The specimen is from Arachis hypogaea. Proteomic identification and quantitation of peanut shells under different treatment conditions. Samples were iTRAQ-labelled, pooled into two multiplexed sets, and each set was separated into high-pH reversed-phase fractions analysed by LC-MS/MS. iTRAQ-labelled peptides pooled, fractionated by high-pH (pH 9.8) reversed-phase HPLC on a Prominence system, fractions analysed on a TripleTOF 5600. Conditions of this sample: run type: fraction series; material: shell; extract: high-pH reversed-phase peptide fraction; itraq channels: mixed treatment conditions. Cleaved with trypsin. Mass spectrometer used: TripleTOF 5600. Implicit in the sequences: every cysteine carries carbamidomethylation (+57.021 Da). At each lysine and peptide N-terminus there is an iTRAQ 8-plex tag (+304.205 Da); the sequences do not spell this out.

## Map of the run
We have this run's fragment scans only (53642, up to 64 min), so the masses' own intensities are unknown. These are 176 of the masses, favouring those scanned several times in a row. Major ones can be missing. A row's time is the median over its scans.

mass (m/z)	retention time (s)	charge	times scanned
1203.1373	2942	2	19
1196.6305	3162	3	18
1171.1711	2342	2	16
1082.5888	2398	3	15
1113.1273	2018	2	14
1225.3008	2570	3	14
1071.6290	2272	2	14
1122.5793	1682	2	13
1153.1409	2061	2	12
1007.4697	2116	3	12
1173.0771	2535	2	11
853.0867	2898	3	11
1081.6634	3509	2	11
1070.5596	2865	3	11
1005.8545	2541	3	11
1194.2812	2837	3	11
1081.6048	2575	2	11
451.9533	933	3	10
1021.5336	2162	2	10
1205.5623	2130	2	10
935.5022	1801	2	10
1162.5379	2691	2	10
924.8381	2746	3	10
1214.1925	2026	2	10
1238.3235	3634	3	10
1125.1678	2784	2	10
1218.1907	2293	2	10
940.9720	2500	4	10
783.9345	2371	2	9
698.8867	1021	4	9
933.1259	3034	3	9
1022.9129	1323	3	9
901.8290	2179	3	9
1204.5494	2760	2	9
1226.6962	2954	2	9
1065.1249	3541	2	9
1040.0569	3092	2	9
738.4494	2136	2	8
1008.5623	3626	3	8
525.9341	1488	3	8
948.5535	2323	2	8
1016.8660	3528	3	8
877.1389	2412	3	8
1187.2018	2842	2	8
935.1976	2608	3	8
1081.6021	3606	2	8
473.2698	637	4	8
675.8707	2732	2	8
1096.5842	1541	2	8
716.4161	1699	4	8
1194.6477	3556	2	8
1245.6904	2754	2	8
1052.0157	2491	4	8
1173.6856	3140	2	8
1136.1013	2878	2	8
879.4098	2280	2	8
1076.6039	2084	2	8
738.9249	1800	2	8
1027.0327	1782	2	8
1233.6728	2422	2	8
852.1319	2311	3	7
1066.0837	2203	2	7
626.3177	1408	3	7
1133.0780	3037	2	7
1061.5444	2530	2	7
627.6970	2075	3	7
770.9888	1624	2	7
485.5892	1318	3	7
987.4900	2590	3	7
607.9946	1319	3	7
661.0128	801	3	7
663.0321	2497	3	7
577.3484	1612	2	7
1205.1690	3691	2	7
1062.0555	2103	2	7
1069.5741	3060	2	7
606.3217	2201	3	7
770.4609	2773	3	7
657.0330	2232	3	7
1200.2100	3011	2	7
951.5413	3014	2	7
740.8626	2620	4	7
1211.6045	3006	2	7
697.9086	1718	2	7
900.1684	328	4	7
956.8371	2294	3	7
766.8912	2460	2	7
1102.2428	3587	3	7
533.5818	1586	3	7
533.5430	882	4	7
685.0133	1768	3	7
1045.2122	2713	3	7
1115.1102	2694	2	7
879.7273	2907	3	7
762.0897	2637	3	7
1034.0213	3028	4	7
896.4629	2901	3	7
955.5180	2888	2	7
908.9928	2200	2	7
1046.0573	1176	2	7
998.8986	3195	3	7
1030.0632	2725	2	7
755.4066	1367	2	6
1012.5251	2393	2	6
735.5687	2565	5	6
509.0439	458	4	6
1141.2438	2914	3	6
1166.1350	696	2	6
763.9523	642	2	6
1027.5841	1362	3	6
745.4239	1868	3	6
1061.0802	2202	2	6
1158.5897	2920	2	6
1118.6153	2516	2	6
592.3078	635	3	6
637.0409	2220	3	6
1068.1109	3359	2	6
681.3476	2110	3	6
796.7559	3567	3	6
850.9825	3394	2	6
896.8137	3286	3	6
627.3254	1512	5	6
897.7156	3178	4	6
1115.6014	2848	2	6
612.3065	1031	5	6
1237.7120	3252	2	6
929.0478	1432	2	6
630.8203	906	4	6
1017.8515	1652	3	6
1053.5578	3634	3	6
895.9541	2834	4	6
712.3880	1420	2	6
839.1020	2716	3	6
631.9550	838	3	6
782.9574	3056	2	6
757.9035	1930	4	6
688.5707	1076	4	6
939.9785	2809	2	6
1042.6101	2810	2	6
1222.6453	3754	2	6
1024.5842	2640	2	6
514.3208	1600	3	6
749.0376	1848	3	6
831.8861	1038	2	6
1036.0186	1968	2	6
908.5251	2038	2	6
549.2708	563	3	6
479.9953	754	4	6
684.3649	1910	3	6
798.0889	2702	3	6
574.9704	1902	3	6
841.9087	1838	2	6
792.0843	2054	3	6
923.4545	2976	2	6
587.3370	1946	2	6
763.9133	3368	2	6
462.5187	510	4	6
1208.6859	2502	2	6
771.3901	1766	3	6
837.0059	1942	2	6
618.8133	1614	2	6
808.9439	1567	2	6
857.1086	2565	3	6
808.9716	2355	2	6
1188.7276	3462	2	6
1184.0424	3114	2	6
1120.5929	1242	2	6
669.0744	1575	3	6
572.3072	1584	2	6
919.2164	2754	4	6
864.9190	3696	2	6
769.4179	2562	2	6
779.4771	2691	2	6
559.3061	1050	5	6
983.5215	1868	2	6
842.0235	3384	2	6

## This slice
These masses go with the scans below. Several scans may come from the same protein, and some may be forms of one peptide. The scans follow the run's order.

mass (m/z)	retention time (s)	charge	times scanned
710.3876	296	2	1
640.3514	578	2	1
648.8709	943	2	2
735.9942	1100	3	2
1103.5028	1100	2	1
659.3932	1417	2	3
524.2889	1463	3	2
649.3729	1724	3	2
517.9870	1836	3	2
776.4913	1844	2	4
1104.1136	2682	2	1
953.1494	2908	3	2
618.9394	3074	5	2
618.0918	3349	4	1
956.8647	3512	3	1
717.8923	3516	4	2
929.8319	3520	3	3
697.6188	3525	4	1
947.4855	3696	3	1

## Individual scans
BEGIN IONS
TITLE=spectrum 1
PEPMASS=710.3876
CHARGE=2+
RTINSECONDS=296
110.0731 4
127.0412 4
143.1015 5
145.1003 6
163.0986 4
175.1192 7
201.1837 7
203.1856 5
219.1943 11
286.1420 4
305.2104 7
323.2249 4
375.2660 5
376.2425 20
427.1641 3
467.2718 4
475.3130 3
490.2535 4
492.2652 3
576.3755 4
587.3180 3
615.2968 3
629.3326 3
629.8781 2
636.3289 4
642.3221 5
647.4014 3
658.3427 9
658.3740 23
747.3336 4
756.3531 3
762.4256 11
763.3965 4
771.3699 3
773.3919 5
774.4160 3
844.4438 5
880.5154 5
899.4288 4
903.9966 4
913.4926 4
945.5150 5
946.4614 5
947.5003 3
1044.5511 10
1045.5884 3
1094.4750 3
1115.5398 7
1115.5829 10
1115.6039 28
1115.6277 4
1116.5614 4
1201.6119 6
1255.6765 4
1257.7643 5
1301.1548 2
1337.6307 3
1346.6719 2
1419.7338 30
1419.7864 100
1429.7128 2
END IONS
Assigned peaks: 175.1192: y1 +R; 658.3740: y6; 773.3919: y7 +D; 844.4438: y8 +A; 1044.5511: y10 +VT; 376.2425: b1 +A; 475.3130: b2 +V; 576.3755: b3 +T; 647.4014: b4 +A; 762.4256: b5 +D; 947.5003: b7 +GQ; 756.3531: y7-17; 1419.7864: prec; 305.2104: cleaved tag
Leading candidate: AVTADGQAVQR [firm, 99%]

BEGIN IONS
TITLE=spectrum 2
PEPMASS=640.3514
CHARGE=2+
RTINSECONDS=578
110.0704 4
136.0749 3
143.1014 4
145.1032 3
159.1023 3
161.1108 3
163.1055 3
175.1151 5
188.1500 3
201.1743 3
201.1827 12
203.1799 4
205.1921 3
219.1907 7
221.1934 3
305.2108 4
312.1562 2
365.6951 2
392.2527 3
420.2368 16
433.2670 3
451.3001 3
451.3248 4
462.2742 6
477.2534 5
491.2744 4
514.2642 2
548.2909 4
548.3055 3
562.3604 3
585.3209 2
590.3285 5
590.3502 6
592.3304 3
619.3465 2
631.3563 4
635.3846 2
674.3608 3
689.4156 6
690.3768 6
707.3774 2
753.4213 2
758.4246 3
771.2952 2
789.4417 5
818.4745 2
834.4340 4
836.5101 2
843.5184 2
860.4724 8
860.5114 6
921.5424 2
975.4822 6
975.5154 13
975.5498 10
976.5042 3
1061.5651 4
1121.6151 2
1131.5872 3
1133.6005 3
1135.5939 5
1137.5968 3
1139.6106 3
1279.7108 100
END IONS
Assigned peaks: 462.2742: y4; 690.3768: y6 +VE; 789.4417: y7 +V; 860.4724: y8 +A; 420.2368: b1 +D; 491.2744: b2 +A; 590.3502: b3 +V; 689.4156: b4 +V; 562.3604: a3; 631.3563: prec-18(2+); 1279.7108: prec; 305.2108: cleaved tag
Leading candidate: DAVVEVTSR [firm, 99%]

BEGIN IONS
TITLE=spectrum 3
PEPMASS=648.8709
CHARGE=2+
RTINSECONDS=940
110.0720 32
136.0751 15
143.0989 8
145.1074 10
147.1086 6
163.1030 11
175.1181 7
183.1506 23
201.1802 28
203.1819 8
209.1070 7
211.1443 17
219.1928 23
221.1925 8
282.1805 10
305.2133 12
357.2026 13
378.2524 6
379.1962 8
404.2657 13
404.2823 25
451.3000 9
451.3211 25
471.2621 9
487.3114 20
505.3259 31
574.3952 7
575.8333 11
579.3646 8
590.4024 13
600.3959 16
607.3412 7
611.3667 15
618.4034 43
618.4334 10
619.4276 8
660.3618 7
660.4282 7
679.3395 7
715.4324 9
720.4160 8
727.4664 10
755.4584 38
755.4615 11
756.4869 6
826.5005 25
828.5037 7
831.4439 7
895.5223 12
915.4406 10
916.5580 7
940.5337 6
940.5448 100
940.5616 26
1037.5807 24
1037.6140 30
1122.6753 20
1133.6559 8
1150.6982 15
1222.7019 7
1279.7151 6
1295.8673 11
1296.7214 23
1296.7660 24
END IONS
Assigned peaks: 471.2621: y5; 679.3395: y7 +HA; 404.2823: b1 +V; 505.3259: b2 +T; 618.4034: b3 +I; 755.4615: b4 +H; 826.5005: b5 +A; 940.5448: b6 +N; 1037.6140: b7 +P; 1150.6982: b8 +L; 575.8333: b8(2+); 611.3667: b9(2+) +A; 487.3114: b2-18; 600.3959: b3-18; 1133.6559: b8-17; 282.1805: internal PLA; 110.0720: immonium H; 305.2133: cleaved tag
Leading candidate: VTIHANPLAG [firm, 99%]

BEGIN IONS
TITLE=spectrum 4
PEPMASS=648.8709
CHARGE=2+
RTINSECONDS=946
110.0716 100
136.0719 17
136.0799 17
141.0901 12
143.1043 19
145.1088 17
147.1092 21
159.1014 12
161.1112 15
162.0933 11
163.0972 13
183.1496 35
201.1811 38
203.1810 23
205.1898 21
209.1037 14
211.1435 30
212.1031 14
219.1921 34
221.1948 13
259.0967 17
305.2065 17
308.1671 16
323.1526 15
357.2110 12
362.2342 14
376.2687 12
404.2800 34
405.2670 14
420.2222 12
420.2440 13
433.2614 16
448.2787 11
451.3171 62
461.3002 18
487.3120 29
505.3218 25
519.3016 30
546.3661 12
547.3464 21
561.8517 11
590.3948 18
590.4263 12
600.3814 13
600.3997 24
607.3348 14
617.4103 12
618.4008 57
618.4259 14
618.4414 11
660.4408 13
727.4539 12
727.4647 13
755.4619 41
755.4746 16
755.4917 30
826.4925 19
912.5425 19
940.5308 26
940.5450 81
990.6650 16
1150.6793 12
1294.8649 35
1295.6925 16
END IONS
The same precursor as scan 3 and at about the same time. Shared peaks include that scan's b1, b2, b3, b4, b5, b6 and b8.
Assigned peaks: 357.2110: y4; 404.2800: b1 +V; 505.3218: b2 +T; 618.4008: b3 +I; 755.4746: b4 +H; 826.4925: b5 +A; 940.5450: b6 +N; 519.3016: b7(2+) +P; 1150.6793: b8 +L; 487.3120: b2-18; 600.3997: b3-18; 590.4263: a3; 110.0716: immonium H
Leading candidate: VTIHANPLAG [firm, 99%]

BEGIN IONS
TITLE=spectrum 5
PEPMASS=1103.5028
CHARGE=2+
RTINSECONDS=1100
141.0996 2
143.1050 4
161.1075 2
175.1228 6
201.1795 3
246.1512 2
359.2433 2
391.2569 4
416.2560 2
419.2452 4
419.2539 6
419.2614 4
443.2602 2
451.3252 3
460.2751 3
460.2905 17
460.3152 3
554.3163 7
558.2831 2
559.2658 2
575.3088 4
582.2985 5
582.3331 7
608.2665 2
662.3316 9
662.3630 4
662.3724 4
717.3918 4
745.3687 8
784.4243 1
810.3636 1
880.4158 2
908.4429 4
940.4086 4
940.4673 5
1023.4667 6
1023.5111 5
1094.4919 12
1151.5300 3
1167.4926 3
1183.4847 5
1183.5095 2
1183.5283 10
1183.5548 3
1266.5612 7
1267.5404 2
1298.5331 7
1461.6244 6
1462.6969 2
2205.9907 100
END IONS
Assigned peaks: 246.1512: y2 +AR; 359.2433: y3 +L; 460.2905: y4 +T; 575.3088: y5 +D; 1183.5283: y10; 1298.5331: y11 +D; 1461.6244: y12 +Y; 419.2539: b1 +N; 745.3687: b3 +YY; 908.4429: b4 +Y; 1023.4667: b5 +D; 1151.5300: b6 +Q; 1266.5612: b7 +D; 443.2602: y4-17; 558.2831: y5-17; 391.2569: a1; 554.3163: a2; 717.3918: a3; 1094.4919: prec-18(2+); 2205.9907: prec
Leading candidate: NYYYDQDYDSDTLAR [firm, 99%]

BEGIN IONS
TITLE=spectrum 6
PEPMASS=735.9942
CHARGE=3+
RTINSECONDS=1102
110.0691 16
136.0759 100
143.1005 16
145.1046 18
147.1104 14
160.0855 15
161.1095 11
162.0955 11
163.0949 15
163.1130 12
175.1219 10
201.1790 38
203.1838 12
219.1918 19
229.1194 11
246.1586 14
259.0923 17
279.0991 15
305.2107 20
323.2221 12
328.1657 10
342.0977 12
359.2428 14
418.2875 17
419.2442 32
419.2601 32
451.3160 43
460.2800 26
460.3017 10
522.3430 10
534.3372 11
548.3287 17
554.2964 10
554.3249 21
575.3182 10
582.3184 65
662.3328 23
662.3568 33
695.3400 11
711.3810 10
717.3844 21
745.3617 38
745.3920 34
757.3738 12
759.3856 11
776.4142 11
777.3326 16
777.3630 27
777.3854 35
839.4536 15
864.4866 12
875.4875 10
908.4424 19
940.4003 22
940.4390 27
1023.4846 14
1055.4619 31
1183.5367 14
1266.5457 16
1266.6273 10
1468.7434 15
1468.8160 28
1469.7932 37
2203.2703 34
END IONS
The same neutral mass as scan 5, at another charge and at about the same time. The peaks in common include scan 5's b4, b5, b7, y2, y3, y4, y5 and y10.
Assigned peaks: 175.1219: y1 +R; 246.1586: y2 +A; 359.2428: y3 +L; 460.2800: y4 +T; 575.3182: y5 +D; 662.3568: y6 +S; 777.3630: y7 +D; 940.4390: y8 +Y; 1055.4619: y9 +D; 1183.5367: y10 +Q; 419.2601: b1 +N; 582.3184: b2 +Y; 745.3920: b3 +Y; 908.4424: b4 +Y; 1023.4846: b5 +D; 1266.5457: b7 +QD; 554.3249: a2; 717.3844: a3; 136.0759: immonium Y
Leading candidate: NYYYDQDYDSDTLAR [firm, 99%]

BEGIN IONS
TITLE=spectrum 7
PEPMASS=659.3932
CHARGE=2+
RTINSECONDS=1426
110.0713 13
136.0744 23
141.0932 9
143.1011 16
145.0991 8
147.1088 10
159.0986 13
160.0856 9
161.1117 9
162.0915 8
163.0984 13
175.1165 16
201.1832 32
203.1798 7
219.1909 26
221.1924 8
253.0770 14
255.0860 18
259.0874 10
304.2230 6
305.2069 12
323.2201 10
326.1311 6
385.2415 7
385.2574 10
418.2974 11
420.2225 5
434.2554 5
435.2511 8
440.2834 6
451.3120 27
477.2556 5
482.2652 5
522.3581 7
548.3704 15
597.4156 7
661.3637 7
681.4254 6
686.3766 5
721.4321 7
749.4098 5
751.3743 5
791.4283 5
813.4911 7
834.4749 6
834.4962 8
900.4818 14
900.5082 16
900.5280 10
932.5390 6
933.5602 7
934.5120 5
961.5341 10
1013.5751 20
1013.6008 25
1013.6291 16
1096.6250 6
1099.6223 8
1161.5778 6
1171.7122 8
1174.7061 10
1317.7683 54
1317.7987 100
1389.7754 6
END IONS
Assigned peaks: 175.1165: y1 +R; 385.2574: y3 +PI; 597.4156: y5 +LV; 813.4911: y7 +SE; 900.5082: y8 +S; 418.2974: b1 +L; 834.4962: b5; 933.5602: b6 +V
Leading candidate: LSSELVPIR [good, 90%]

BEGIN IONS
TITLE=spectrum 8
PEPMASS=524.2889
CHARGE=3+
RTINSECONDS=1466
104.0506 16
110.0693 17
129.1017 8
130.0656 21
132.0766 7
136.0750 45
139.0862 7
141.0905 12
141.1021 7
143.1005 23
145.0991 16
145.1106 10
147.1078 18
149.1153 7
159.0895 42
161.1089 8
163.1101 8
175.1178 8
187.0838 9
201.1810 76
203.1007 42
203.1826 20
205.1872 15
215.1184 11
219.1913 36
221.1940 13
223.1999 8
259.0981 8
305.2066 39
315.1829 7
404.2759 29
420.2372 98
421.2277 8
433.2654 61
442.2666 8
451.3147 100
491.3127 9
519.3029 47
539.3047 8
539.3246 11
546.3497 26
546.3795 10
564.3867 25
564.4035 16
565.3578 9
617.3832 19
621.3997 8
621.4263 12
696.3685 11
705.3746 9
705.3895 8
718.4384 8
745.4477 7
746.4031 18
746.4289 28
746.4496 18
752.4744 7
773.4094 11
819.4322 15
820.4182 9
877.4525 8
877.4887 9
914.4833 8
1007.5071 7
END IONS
Assigned peaks: 451.3147: y1 +K; 564.4035: y2 +L; 621.4263: y3 +G; 752.4744: y4 +M; 420.2372: b1 +D; 519.3029: b2 +V; 705.3895: b3 +W; 819.4322: b4 +N; 1007.5071: b6 +MG; 491.3127: a2; 104.0506: immonium M; 159.0895: immonium W
Leading candidate: DVWNMGLK [firm, 99%]

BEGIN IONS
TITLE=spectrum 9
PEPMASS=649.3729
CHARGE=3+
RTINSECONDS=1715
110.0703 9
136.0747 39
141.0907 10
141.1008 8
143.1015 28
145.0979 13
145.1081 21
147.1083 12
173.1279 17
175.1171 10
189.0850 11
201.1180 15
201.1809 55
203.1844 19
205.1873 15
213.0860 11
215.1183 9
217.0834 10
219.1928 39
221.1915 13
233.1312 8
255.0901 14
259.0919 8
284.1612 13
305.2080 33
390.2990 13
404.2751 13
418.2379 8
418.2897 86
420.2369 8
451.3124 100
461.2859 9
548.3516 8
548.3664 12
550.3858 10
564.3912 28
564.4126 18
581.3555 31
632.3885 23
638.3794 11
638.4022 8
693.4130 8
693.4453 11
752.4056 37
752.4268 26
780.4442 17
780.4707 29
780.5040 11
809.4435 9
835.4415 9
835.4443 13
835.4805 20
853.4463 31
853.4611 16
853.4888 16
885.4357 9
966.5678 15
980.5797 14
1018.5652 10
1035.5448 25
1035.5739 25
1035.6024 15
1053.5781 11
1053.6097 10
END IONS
Assigned peaks: 451.3124: y1 +K; 564.4126: y2 +I; 693.4453: y3 +E; 780.4707: y4 +S; 980.5797: y6 +SI; 418.2897: b1 +I; 581.3555: b2 +Y; 638.3794: b3 +G; 752.4268: b4 +N; 853.4611: b5 +T; 966.5678: b6 +L; 1053.5781: b7 +S; 835.4443: b5-18; 1035.5739: b7-18; 390.2990: a1; 136.0747: immonium Y; 305.2080: cleaved tag
Leading candidate: IYGNTLSISEIK [firm, 99%]

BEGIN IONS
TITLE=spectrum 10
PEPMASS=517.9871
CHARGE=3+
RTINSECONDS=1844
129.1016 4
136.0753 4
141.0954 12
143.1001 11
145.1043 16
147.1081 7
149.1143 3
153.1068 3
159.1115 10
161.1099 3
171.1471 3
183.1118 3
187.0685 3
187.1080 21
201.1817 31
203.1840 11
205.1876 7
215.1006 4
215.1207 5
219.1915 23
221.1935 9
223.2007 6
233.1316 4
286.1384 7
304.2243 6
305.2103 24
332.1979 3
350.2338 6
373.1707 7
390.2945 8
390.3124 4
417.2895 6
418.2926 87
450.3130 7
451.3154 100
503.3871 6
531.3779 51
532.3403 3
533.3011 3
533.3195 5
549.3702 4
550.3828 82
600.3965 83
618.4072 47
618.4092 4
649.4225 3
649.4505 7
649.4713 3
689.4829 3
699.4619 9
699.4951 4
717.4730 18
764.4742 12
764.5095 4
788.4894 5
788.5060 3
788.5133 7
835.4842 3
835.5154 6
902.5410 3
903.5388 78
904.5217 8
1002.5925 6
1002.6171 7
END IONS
Assigned peaks: 451.3154: y1 +K; 550.3828: y2 +V; 649.4505: y3 +V; 764.4742: y4 +D; 835.5154: y5 +A; 418.2926: b1 +L; 531.3779: b2 +I; 618.4092: b3 +S; 717.4730: b4 +V; 788.5133: b5 +A; 903.5388: b6 +D; 600.3965: b3-18; 699.4619: b4-18; 503.3871: a2; 689.4829: a4; 159.1115: internal SV-28; 187.0685: internal AD; 187.1080: internal SV; 215.1006: internal DV; 286.1384: internal VAD; 373.1707: internal SVAD; 305.2103: cleaved tag
Leading candidate: LISVADVVK [firm, 99%]

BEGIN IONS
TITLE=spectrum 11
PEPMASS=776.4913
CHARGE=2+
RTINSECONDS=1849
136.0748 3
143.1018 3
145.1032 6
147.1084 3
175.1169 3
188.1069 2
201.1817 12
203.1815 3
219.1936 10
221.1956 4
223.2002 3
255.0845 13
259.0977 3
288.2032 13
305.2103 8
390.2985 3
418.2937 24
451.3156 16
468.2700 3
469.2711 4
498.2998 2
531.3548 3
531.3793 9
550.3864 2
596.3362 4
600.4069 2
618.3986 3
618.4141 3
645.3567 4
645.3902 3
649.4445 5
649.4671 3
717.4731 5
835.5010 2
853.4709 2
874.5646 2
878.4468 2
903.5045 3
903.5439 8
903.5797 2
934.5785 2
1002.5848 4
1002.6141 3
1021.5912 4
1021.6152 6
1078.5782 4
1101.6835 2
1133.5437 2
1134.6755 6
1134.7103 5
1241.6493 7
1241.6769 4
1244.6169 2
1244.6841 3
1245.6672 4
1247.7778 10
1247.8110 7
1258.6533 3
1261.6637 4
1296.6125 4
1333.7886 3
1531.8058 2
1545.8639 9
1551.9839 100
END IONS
Same neutral mass as scan 10, at another charge and at about the same time. Recurring here: scan 10's b1, b2, b3, b4, b6, y1, y2 and y3.
Assigned peaks: 451.3156: y1 +K; 550.3864: y2 +V; 649.4445: y3 +V; 934.5785: y6 +VAD; 1021.6152: y7 +S; 1134.7103: y8 +I; 418.2937: b1 +L; 531.3793: b2 +I; 618.4141: b3 +S; 717.4731: b4 +V; 903.5439: b6 +AD; 1002.6141: b7 +V; 1101.6835: b8 +V; 600.4069: b3-18; 390.2985: a1; 1551.9839: prec; 305.2103: cleaved tag
Leading candidate: LISVADVVK [firm, 99%]

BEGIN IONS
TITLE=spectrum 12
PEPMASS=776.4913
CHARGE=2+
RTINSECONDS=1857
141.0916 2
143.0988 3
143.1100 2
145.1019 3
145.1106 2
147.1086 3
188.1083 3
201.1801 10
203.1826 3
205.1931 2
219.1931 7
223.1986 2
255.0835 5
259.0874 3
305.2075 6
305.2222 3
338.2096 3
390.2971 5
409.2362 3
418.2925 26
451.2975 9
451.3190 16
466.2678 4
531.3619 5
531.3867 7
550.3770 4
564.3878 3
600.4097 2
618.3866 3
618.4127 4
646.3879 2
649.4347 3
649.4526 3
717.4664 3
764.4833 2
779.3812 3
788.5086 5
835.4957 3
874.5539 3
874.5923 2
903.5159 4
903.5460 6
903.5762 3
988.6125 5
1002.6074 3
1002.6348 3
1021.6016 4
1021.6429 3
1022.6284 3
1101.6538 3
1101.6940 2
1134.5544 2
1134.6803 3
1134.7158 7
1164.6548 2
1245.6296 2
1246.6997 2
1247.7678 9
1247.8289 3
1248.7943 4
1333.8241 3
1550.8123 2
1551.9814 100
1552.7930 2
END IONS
The same precursor as scan 11 and at about the same time. Recurring here: scan 11's b6, b7, b8, y1, y2, y3, y7 and y8.
Assigned peaks: 451.3190: y1 +K; 550.3770: y2 +V; 649.4526: y3 +V; 764.4833: y4 +D; 1021.6016: y7 +SVA; 1134.7158: y8 +I; 418.2925: b1 +L; 531.3867: b2 +I; 618.4127: b3 +S; 788.5086: b5 +VA; 903.5460: b6 +D; 1002.6074: b7 +V; 1101.6940: b8 +V; 600.4097: b3-18; 390.2971: a1
Leading candidate: LISVADVVK [firm, 99%]

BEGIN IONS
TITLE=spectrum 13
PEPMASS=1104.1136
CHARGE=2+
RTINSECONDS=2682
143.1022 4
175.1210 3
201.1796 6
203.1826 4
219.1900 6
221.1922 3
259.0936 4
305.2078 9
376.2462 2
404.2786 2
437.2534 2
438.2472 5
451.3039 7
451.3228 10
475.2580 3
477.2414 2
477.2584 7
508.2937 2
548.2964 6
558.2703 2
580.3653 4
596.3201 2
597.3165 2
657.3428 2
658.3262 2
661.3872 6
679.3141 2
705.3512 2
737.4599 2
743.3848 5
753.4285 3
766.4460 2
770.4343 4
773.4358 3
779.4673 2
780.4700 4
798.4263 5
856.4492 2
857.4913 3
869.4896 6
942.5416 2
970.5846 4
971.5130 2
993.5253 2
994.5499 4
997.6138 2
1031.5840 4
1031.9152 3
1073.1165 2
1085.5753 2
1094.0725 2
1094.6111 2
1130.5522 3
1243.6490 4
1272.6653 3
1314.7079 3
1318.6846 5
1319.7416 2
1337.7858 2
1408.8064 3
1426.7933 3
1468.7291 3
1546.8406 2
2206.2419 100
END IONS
Assigned peaks: 451.3228: y1 +K; 580.3653: y2 +E; 780.4700: y4 +SL; 1337.7858: y9; 1408.8064: y10 +A; 773.4358: y11(2+) +H; 477.2584: b2 +GD; 548.2964: b3 +A; 661.3872: b4 +L; 798.4263: b5 +H; 869.4896: b6 +A; 657.3428: b10(2+); 1426.7933: b11 +L; 1319.7416: y9-18; 1094.6111: prec-18(2+); 2206.2419: prec
Leading candidate: GDALHAMELALSLEK as its M+1 isotope [firm, 99%]

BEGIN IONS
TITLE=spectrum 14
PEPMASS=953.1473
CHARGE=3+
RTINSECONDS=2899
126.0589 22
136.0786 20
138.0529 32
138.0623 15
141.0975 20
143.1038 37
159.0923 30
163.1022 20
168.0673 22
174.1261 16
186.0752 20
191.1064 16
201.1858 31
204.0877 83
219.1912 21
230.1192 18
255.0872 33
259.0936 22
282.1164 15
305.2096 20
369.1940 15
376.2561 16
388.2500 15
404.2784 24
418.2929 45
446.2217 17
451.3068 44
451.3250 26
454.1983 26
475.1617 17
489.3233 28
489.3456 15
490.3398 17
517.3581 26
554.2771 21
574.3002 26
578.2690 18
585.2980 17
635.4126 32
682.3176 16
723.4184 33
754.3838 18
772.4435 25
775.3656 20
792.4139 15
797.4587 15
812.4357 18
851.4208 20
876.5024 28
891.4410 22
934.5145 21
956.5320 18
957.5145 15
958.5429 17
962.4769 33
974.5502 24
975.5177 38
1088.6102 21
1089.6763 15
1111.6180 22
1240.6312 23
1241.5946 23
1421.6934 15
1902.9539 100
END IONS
Assigned peaks: 451.3250: y1 +K; 635.4126: y3 +PS; 876.5024: y6 +GPS; 1241.5946: y22(2+); 376.2561: b1 +A; 891.4410: b7; 962.4769: b8 +A; 305.2096: cleaved tag
Leading candidate: ANSN[Deamidated]AGAAPMMDLLDGFGPSPSK [speculative, 15%] or AN[Deamidated]SNAGAAPMMDLLDGFGPSPSK [speculative, 10%]

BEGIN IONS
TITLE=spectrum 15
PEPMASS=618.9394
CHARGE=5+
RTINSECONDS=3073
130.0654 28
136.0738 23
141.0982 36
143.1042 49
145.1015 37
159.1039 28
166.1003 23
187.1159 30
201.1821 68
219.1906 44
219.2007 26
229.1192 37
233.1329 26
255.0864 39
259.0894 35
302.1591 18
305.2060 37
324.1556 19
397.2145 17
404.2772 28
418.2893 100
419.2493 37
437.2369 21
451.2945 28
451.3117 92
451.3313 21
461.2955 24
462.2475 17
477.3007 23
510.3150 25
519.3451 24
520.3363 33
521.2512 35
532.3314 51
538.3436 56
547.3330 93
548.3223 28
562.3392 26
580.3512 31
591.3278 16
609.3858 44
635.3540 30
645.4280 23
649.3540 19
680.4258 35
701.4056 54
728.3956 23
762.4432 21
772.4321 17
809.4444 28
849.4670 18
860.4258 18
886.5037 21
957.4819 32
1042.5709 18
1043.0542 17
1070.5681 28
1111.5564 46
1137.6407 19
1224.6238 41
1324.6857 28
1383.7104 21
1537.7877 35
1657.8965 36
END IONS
Assigned peaks: 451.3117: y1 +K; 538.3436: y2 +S; 609.3858: y3 +A; 680.4258: y4 +A; 418.2893: b1 +L; 547.3330: b2 +E; 701.4056: b4 +PG; 1137.6407: b8; 772.4321: b12(2+); 1657.8965: b13 +N; 1042.5709: b17(2+); 520.3363: y2-18; 519.3451: a2; 324.1556: internal PPE; 437.2369: internal PPEL
Leading candidate: LEPGPPELPHTANIVVDVVEAASK [good, 90%]

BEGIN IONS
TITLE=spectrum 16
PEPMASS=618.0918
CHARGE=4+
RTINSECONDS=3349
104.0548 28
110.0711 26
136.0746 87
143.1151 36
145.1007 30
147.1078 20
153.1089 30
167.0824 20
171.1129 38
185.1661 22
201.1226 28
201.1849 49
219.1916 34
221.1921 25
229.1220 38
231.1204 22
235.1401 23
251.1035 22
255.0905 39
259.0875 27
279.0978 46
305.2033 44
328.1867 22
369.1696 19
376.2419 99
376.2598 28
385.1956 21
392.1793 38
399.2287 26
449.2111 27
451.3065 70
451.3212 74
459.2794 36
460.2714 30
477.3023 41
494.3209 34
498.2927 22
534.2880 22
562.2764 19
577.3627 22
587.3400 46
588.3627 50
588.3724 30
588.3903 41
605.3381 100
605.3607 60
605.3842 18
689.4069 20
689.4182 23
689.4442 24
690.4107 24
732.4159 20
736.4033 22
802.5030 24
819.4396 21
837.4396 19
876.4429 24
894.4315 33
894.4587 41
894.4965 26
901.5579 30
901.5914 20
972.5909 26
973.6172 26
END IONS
Assigned peaks: 451.3212: y1 +K; 588.3724: y2 +H; 689.4182: y3 +T; 802.5030: y4 +L; 901.5914: y5 +V; 477.3023: b2 +AT; 605.3607: b3 +Q; 736.4033: b4 +M; 837.4396: b5 +T; 894.4587: b6 +G; 459.2794: b2-18; 587.3400: b3-18; 819.4396: b5-18; 876.4429: b6-18; 577.3627: a3; 328.1867: internal DLV; 392.1793: internal IYD; 104.0548: immonium M; 110.0711: immonium H; 136.0746: immonium Y
Leading candidate: ATQMTGIYDLVAVLTHK [firm, 99%]

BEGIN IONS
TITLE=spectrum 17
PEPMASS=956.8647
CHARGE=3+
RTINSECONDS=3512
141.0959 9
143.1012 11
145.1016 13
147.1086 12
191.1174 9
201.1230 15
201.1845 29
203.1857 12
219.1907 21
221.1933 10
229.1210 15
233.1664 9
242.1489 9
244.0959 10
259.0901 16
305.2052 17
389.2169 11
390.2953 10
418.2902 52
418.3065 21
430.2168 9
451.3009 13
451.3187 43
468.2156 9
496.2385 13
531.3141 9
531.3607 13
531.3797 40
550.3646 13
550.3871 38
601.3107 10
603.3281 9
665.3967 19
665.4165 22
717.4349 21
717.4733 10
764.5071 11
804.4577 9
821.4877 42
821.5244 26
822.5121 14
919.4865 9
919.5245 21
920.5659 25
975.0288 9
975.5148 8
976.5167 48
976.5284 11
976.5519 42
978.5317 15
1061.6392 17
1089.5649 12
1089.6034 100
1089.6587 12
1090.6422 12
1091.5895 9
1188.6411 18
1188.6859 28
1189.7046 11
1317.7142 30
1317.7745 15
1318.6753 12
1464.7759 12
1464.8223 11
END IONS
Assigned peaks: 451.3187: y1 +K; 550.3871: y2 +V; 665.4165: y3 +D; 821.4877: y5 +GV; 920.5659: y6 +V; 418.2902: b1 +I; 531.3797: b2 +I; 717.4349: b4 +GE; 804.4577: b5 +S; 919.4865: b6 +D; 976.5284: b7 +G; 1089.6034: b8 +I; 1188.6859: b9 +V; 1317.7142: b10 +E; 1464.7759: b11 +F; 390.2953: a1; 242.1489: internal LQ; 389.2169: internal FLQ
Leading candidate: IIGESDGIVEFLQNEVGVDVK [firm, 99%]

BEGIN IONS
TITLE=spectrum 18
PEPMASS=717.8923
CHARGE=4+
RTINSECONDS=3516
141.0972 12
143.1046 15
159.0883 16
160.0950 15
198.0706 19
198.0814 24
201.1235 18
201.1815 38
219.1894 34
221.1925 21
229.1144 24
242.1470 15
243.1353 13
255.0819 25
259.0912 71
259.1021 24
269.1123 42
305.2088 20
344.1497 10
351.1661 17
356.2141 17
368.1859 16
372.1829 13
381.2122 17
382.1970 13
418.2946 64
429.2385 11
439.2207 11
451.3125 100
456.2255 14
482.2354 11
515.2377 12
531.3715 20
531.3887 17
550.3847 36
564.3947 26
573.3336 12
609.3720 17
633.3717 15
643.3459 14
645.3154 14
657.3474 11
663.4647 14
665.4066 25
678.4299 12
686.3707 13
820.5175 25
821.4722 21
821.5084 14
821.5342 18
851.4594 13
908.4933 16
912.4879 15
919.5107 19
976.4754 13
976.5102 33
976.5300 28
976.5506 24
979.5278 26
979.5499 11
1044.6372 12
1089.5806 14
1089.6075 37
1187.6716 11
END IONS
The same neutral mass as scan 17, at another charge and at about the same time. The peaks in common include that scan's b1, b2, b7, b8, y1, y2 and y3.
Assigned peaks: 451.3125: y1 +K; 550.3847: y2 +V; 665.4066: y3 +D; 821.5084: y5 +GV; 418.2946: b1 +I; 531.3887: b2 +I; 919.5107: b6; 976.5300: b7 +G; 1089.6075: b8 +I; 573.3336: y8-18(2+)
Leading candidate: IIGESDGIVEFLQNEVGVDVK [good, 90%]

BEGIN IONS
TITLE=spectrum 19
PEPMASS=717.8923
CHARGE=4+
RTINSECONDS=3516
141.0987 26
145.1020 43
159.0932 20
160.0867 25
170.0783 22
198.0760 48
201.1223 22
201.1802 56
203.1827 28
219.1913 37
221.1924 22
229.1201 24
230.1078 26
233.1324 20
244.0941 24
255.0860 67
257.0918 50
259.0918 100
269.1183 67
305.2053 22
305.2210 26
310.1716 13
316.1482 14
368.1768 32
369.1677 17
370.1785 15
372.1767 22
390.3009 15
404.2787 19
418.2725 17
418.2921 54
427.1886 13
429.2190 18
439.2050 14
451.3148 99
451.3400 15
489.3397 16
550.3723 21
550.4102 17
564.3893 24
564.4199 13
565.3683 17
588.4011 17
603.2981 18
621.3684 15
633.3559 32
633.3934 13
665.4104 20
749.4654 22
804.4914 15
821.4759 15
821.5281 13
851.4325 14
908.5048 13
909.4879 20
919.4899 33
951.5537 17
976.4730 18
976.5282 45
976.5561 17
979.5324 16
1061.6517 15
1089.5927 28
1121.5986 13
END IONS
The same precursor as scan 18 and at about the same time. The peaks in common include that scan's b1, b6, b7, b8, y1, y2 and y3.
Assigned peaks: 451.3148: y1 +K; 550.3723: y2 +V; 665.4104: y3 +D; 418.2921: b1 +I; 588.4011: b3 +IG; 804.4914: b5 +ES; 919.4899: b6 +D; 976.5282: b7 +G; 1089.5927: b8 +I; 390.3009: a1
Leading candidate: IIGESDGIVEFLQNEVGVDVK [good, 90%]

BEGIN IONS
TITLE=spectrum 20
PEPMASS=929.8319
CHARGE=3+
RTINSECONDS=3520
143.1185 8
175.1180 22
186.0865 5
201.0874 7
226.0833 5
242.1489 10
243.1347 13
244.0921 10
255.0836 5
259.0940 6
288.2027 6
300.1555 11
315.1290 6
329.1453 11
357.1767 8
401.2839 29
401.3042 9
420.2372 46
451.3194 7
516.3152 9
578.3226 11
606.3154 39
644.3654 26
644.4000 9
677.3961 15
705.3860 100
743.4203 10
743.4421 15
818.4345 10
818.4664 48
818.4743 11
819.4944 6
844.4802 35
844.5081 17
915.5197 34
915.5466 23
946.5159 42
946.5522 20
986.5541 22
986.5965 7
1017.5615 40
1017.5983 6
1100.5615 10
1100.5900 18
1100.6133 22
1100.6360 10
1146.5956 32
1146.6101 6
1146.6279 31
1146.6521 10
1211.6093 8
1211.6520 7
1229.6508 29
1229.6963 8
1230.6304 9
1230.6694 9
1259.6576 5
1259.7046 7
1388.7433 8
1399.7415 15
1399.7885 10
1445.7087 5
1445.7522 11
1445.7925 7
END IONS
Assigned peaks: 175.1180: y1 +R; 288.2027: y2 +I; 401.2839: y3 +L; 516.3152: y4 +D; 644.3654: y5 +Q; 743.4421: y6 +V; 844.4802: y7 +T; 915.5197: y8 +A; 986.5541: y9 +A; 1100.6133: y10 +N; 1229.6508: y11 +E; 1399.7415: y13 +GI; 420.2372: b1 +D; 606.3154: b2 +W; 705.3860: b3 +V; 818.4743: b4 +I; 946.5159: b5 +Q; 1017.5615: b6 +A; 1146.6101: b7 +E; 1259.7046: b8 +L; 1388.7433: b9 +E; 1445.7522: b10 +G; 1211.6520: y11-18; 578.3226: a2; 677.3961: a3; 186.0865: internal NA; 201.0874: internal AE; 226.0833: internal EN-18; 242.1489: internal IQ; 243.1347: internal EL; 244.0921: internal EN; 300.1555: internal LEG; 315.1290: internal ENA; 329.1453: internal QAE; 357.1767: internal IEN
Leading candidate: DWVIQAELEGIENAATVQDLIR [firm, 99%]

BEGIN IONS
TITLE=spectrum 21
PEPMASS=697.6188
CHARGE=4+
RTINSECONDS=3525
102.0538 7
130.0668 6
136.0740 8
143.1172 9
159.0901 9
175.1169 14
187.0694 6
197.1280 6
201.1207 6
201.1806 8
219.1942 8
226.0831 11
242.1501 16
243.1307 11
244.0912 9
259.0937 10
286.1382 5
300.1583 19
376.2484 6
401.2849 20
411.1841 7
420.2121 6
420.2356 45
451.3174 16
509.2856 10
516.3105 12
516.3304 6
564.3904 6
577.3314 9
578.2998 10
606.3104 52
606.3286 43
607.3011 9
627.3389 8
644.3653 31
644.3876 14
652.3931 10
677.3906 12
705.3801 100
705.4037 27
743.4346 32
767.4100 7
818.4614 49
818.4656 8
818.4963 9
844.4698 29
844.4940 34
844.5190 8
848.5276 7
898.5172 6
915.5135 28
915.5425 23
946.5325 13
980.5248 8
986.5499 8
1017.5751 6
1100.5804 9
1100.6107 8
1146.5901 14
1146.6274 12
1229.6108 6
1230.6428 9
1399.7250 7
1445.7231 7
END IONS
The same neutral mass as scan 20, in a different charge state and at about the same time. Shared peaks include that scan's y4, y5, y6, y7, y8, y9, y10 and y13.
Assigned peaks: 175.1169: y1 +R; 401.2849: y3 +LI; 516.3105: y4 +D; 644.3653: y5 +Q; 743.4346: y6 +V; 844.4940: y7 +T; 915.5135: y8 +A; 986.5499: y9 +A; 1100.6107: y10 +N; 1399.7250: y13 +GIE; 420.2356: b1 +D; 606.3104: b2 +W; 705.3801: b3 +V; 818.4656: b4 +I; 946.5325: b5 +Q; 1017.5751: b6 +A; 1146.6274: b7 +E; 1445.7231: b10 +LEG; 627.3389: y5-17; 898.5172: y8-17; 606.3286: y11-18(2+); 677.3906: a3; 187.0694: internal EG; 201.1207: internal TV; 242.1501: internal IQ; 243.1307: internal EL; 244.0912: internal EN; 102.0538: immonium E; 159.0901: immonium W
Leading candidate: DWVIQAELEGIENAATVQDLIR [firm, 99%]

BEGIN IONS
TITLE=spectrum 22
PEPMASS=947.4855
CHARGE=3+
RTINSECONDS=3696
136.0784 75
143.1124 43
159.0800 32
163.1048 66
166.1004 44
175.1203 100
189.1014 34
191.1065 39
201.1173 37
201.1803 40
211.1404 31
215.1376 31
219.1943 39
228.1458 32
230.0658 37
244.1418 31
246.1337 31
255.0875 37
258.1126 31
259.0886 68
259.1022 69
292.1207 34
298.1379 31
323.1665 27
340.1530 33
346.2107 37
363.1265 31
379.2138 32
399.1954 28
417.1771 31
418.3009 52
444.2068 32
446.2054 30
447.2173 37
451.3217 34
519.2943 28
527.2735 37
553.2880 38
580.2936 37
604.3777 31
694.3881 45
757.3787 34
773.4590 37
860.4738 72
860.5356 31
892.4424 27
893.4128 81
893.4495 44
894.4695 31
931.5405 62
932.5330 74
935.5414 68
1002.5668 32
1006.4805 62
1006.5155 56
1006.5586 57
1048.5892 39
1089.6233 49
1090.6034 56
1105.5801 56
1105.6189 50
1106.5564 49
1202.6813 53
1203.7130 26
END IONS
Assigned peaks: 175.1203: y1 +R; 379.2138: y3 +GF; 773.4590: y7; 931.5405: y9 +AS; 1002.5668: y10 +A; 1089.6233: y11 +S; 1202.6813: y12 +L; 418.3009: b1 +L; 893.4495: b5; 1006.5155: b6 +L; 1105.5801: b7 +V; 136.0784: immonium Y
Leading candidate: LMDNDLVLEQYLSAASPLLAGFR [firm, 99%]

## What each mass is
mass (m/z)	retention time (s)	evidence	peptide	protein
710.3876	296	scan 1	AVTADGQAVQR	AP-1 complex subunit gamma (A0A444Z6Q3)
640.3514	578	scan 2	DAVVEVTSR	K Homology domain-containing protein (A0A445BSJ2)
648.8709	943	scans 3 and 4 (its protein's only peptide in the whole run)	VTIHANPLAG	Peptidyl-prolyl cis-trans isomerase (A0A445E9B6) (rests on one peptide)
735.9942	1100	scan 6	NYYYDQDYDSDTLAR	K Homology domain-containing protein (A0A445BSJ2)
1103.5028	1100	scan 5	NYYYDQDYDSDTLAR	K Homology domain-containing protein (A0A445BSJ2)
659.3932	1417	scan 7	LSSELVPIR	Bacterial surface antigen (D15) domain-containing protein (A0A444X284)
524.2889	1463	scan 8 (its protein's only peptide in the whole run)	DVWNMGLK	Glycosyltransferase (A0A444X8N1) (rests on one peptide)
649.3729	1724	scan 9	IYGNTLSISEIK	phosphoglucomutase (alpha-D-glucose-1,6-bisphosphate-dependent) (A0A6B9VF09)
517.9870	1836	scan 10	LISVADVVK	phosphoglucomutase (alpha-D-glucose-1,6-bisphosphate-dependent) (A0A6B9VF09)
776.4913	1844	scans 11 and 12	LISVADVVK	phosphoglucomutase (alpha-D-glucose-1,6-bisphosphate-dependent) (A0A6B9VF09)
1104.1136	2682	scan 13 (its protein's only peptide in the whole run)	GDALHAMELALSLEK as its M+1 isotope	Ferritin (A0A444YDN1) (rests on one peptide)
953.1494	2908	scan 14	ANSN[Deamidated]AGAAPMMDLLDGFGPSPSK (only a guess)	AP-1 complex subunit gamma (A0A444Z6Q3), if the peptide is right
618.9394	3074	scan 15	LEPGPPELPHTANIVVDVVEAASK	Bacterial surface antigen (D15) domain-containing protein (A0A444X284)
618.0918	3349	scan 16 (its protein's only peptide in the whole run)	ATQMTGIYDLVAVLTHK	USP domain-containing protein (A0A444XD42) (rests on one peptide)
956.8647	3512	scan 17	IIGESDGIVEFLQNEVGVDVK	K Homology domain-containing protein (A0A445BSJ2)
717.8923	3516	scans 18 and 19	IIGESDGIVEFLQNEVGVDVK	K Homology domain-containing protein (A0A445BSJ2)
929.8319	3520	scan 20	DWVIQAELEGIENAATVQDLIR	Bacterial surface antigen (D15) domain-containing protein (A0A444X284)
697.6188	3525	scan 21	DWVIQAELEGIENAATVQDLIR	Bacterial surface antigen (D15) domain-containing protein (A0A444X284)
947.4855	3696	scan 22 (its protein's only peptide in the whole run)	LMDNDLVLEQYLSAASPLLAGFR	Phosphoinositide phosphatase SAC9 (A0A445DQQ3) (rests on one peptide)

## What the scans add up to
- Scans 2, 5, 6, 17, 18 and 19: 3 peptides of K Homology domain-containing protein (Ahy_A08g037993, A0A445BSJ2). These scans cover residues 9-23, 392-412 and 524-532 of its 723 residues.
- Scans 7, 15, 20 and 21: 3 peptides of Bacterial surface antigen (D15) domain-containing protein (Ahy_B10g102509, A0A444X284). These scans cover residues 74-82, 96-117 and 139-162 of its 534 residues.
- Scans 9, 10, 11 and 12: 2 peptides of phosphoglucomutase (alpha-D-glucose-1,6-bisphosphate-dependent) (DS421_19g675230, A0A6B9VF09). These scans cover residues 216-227 and 477-485 of its 628 residues.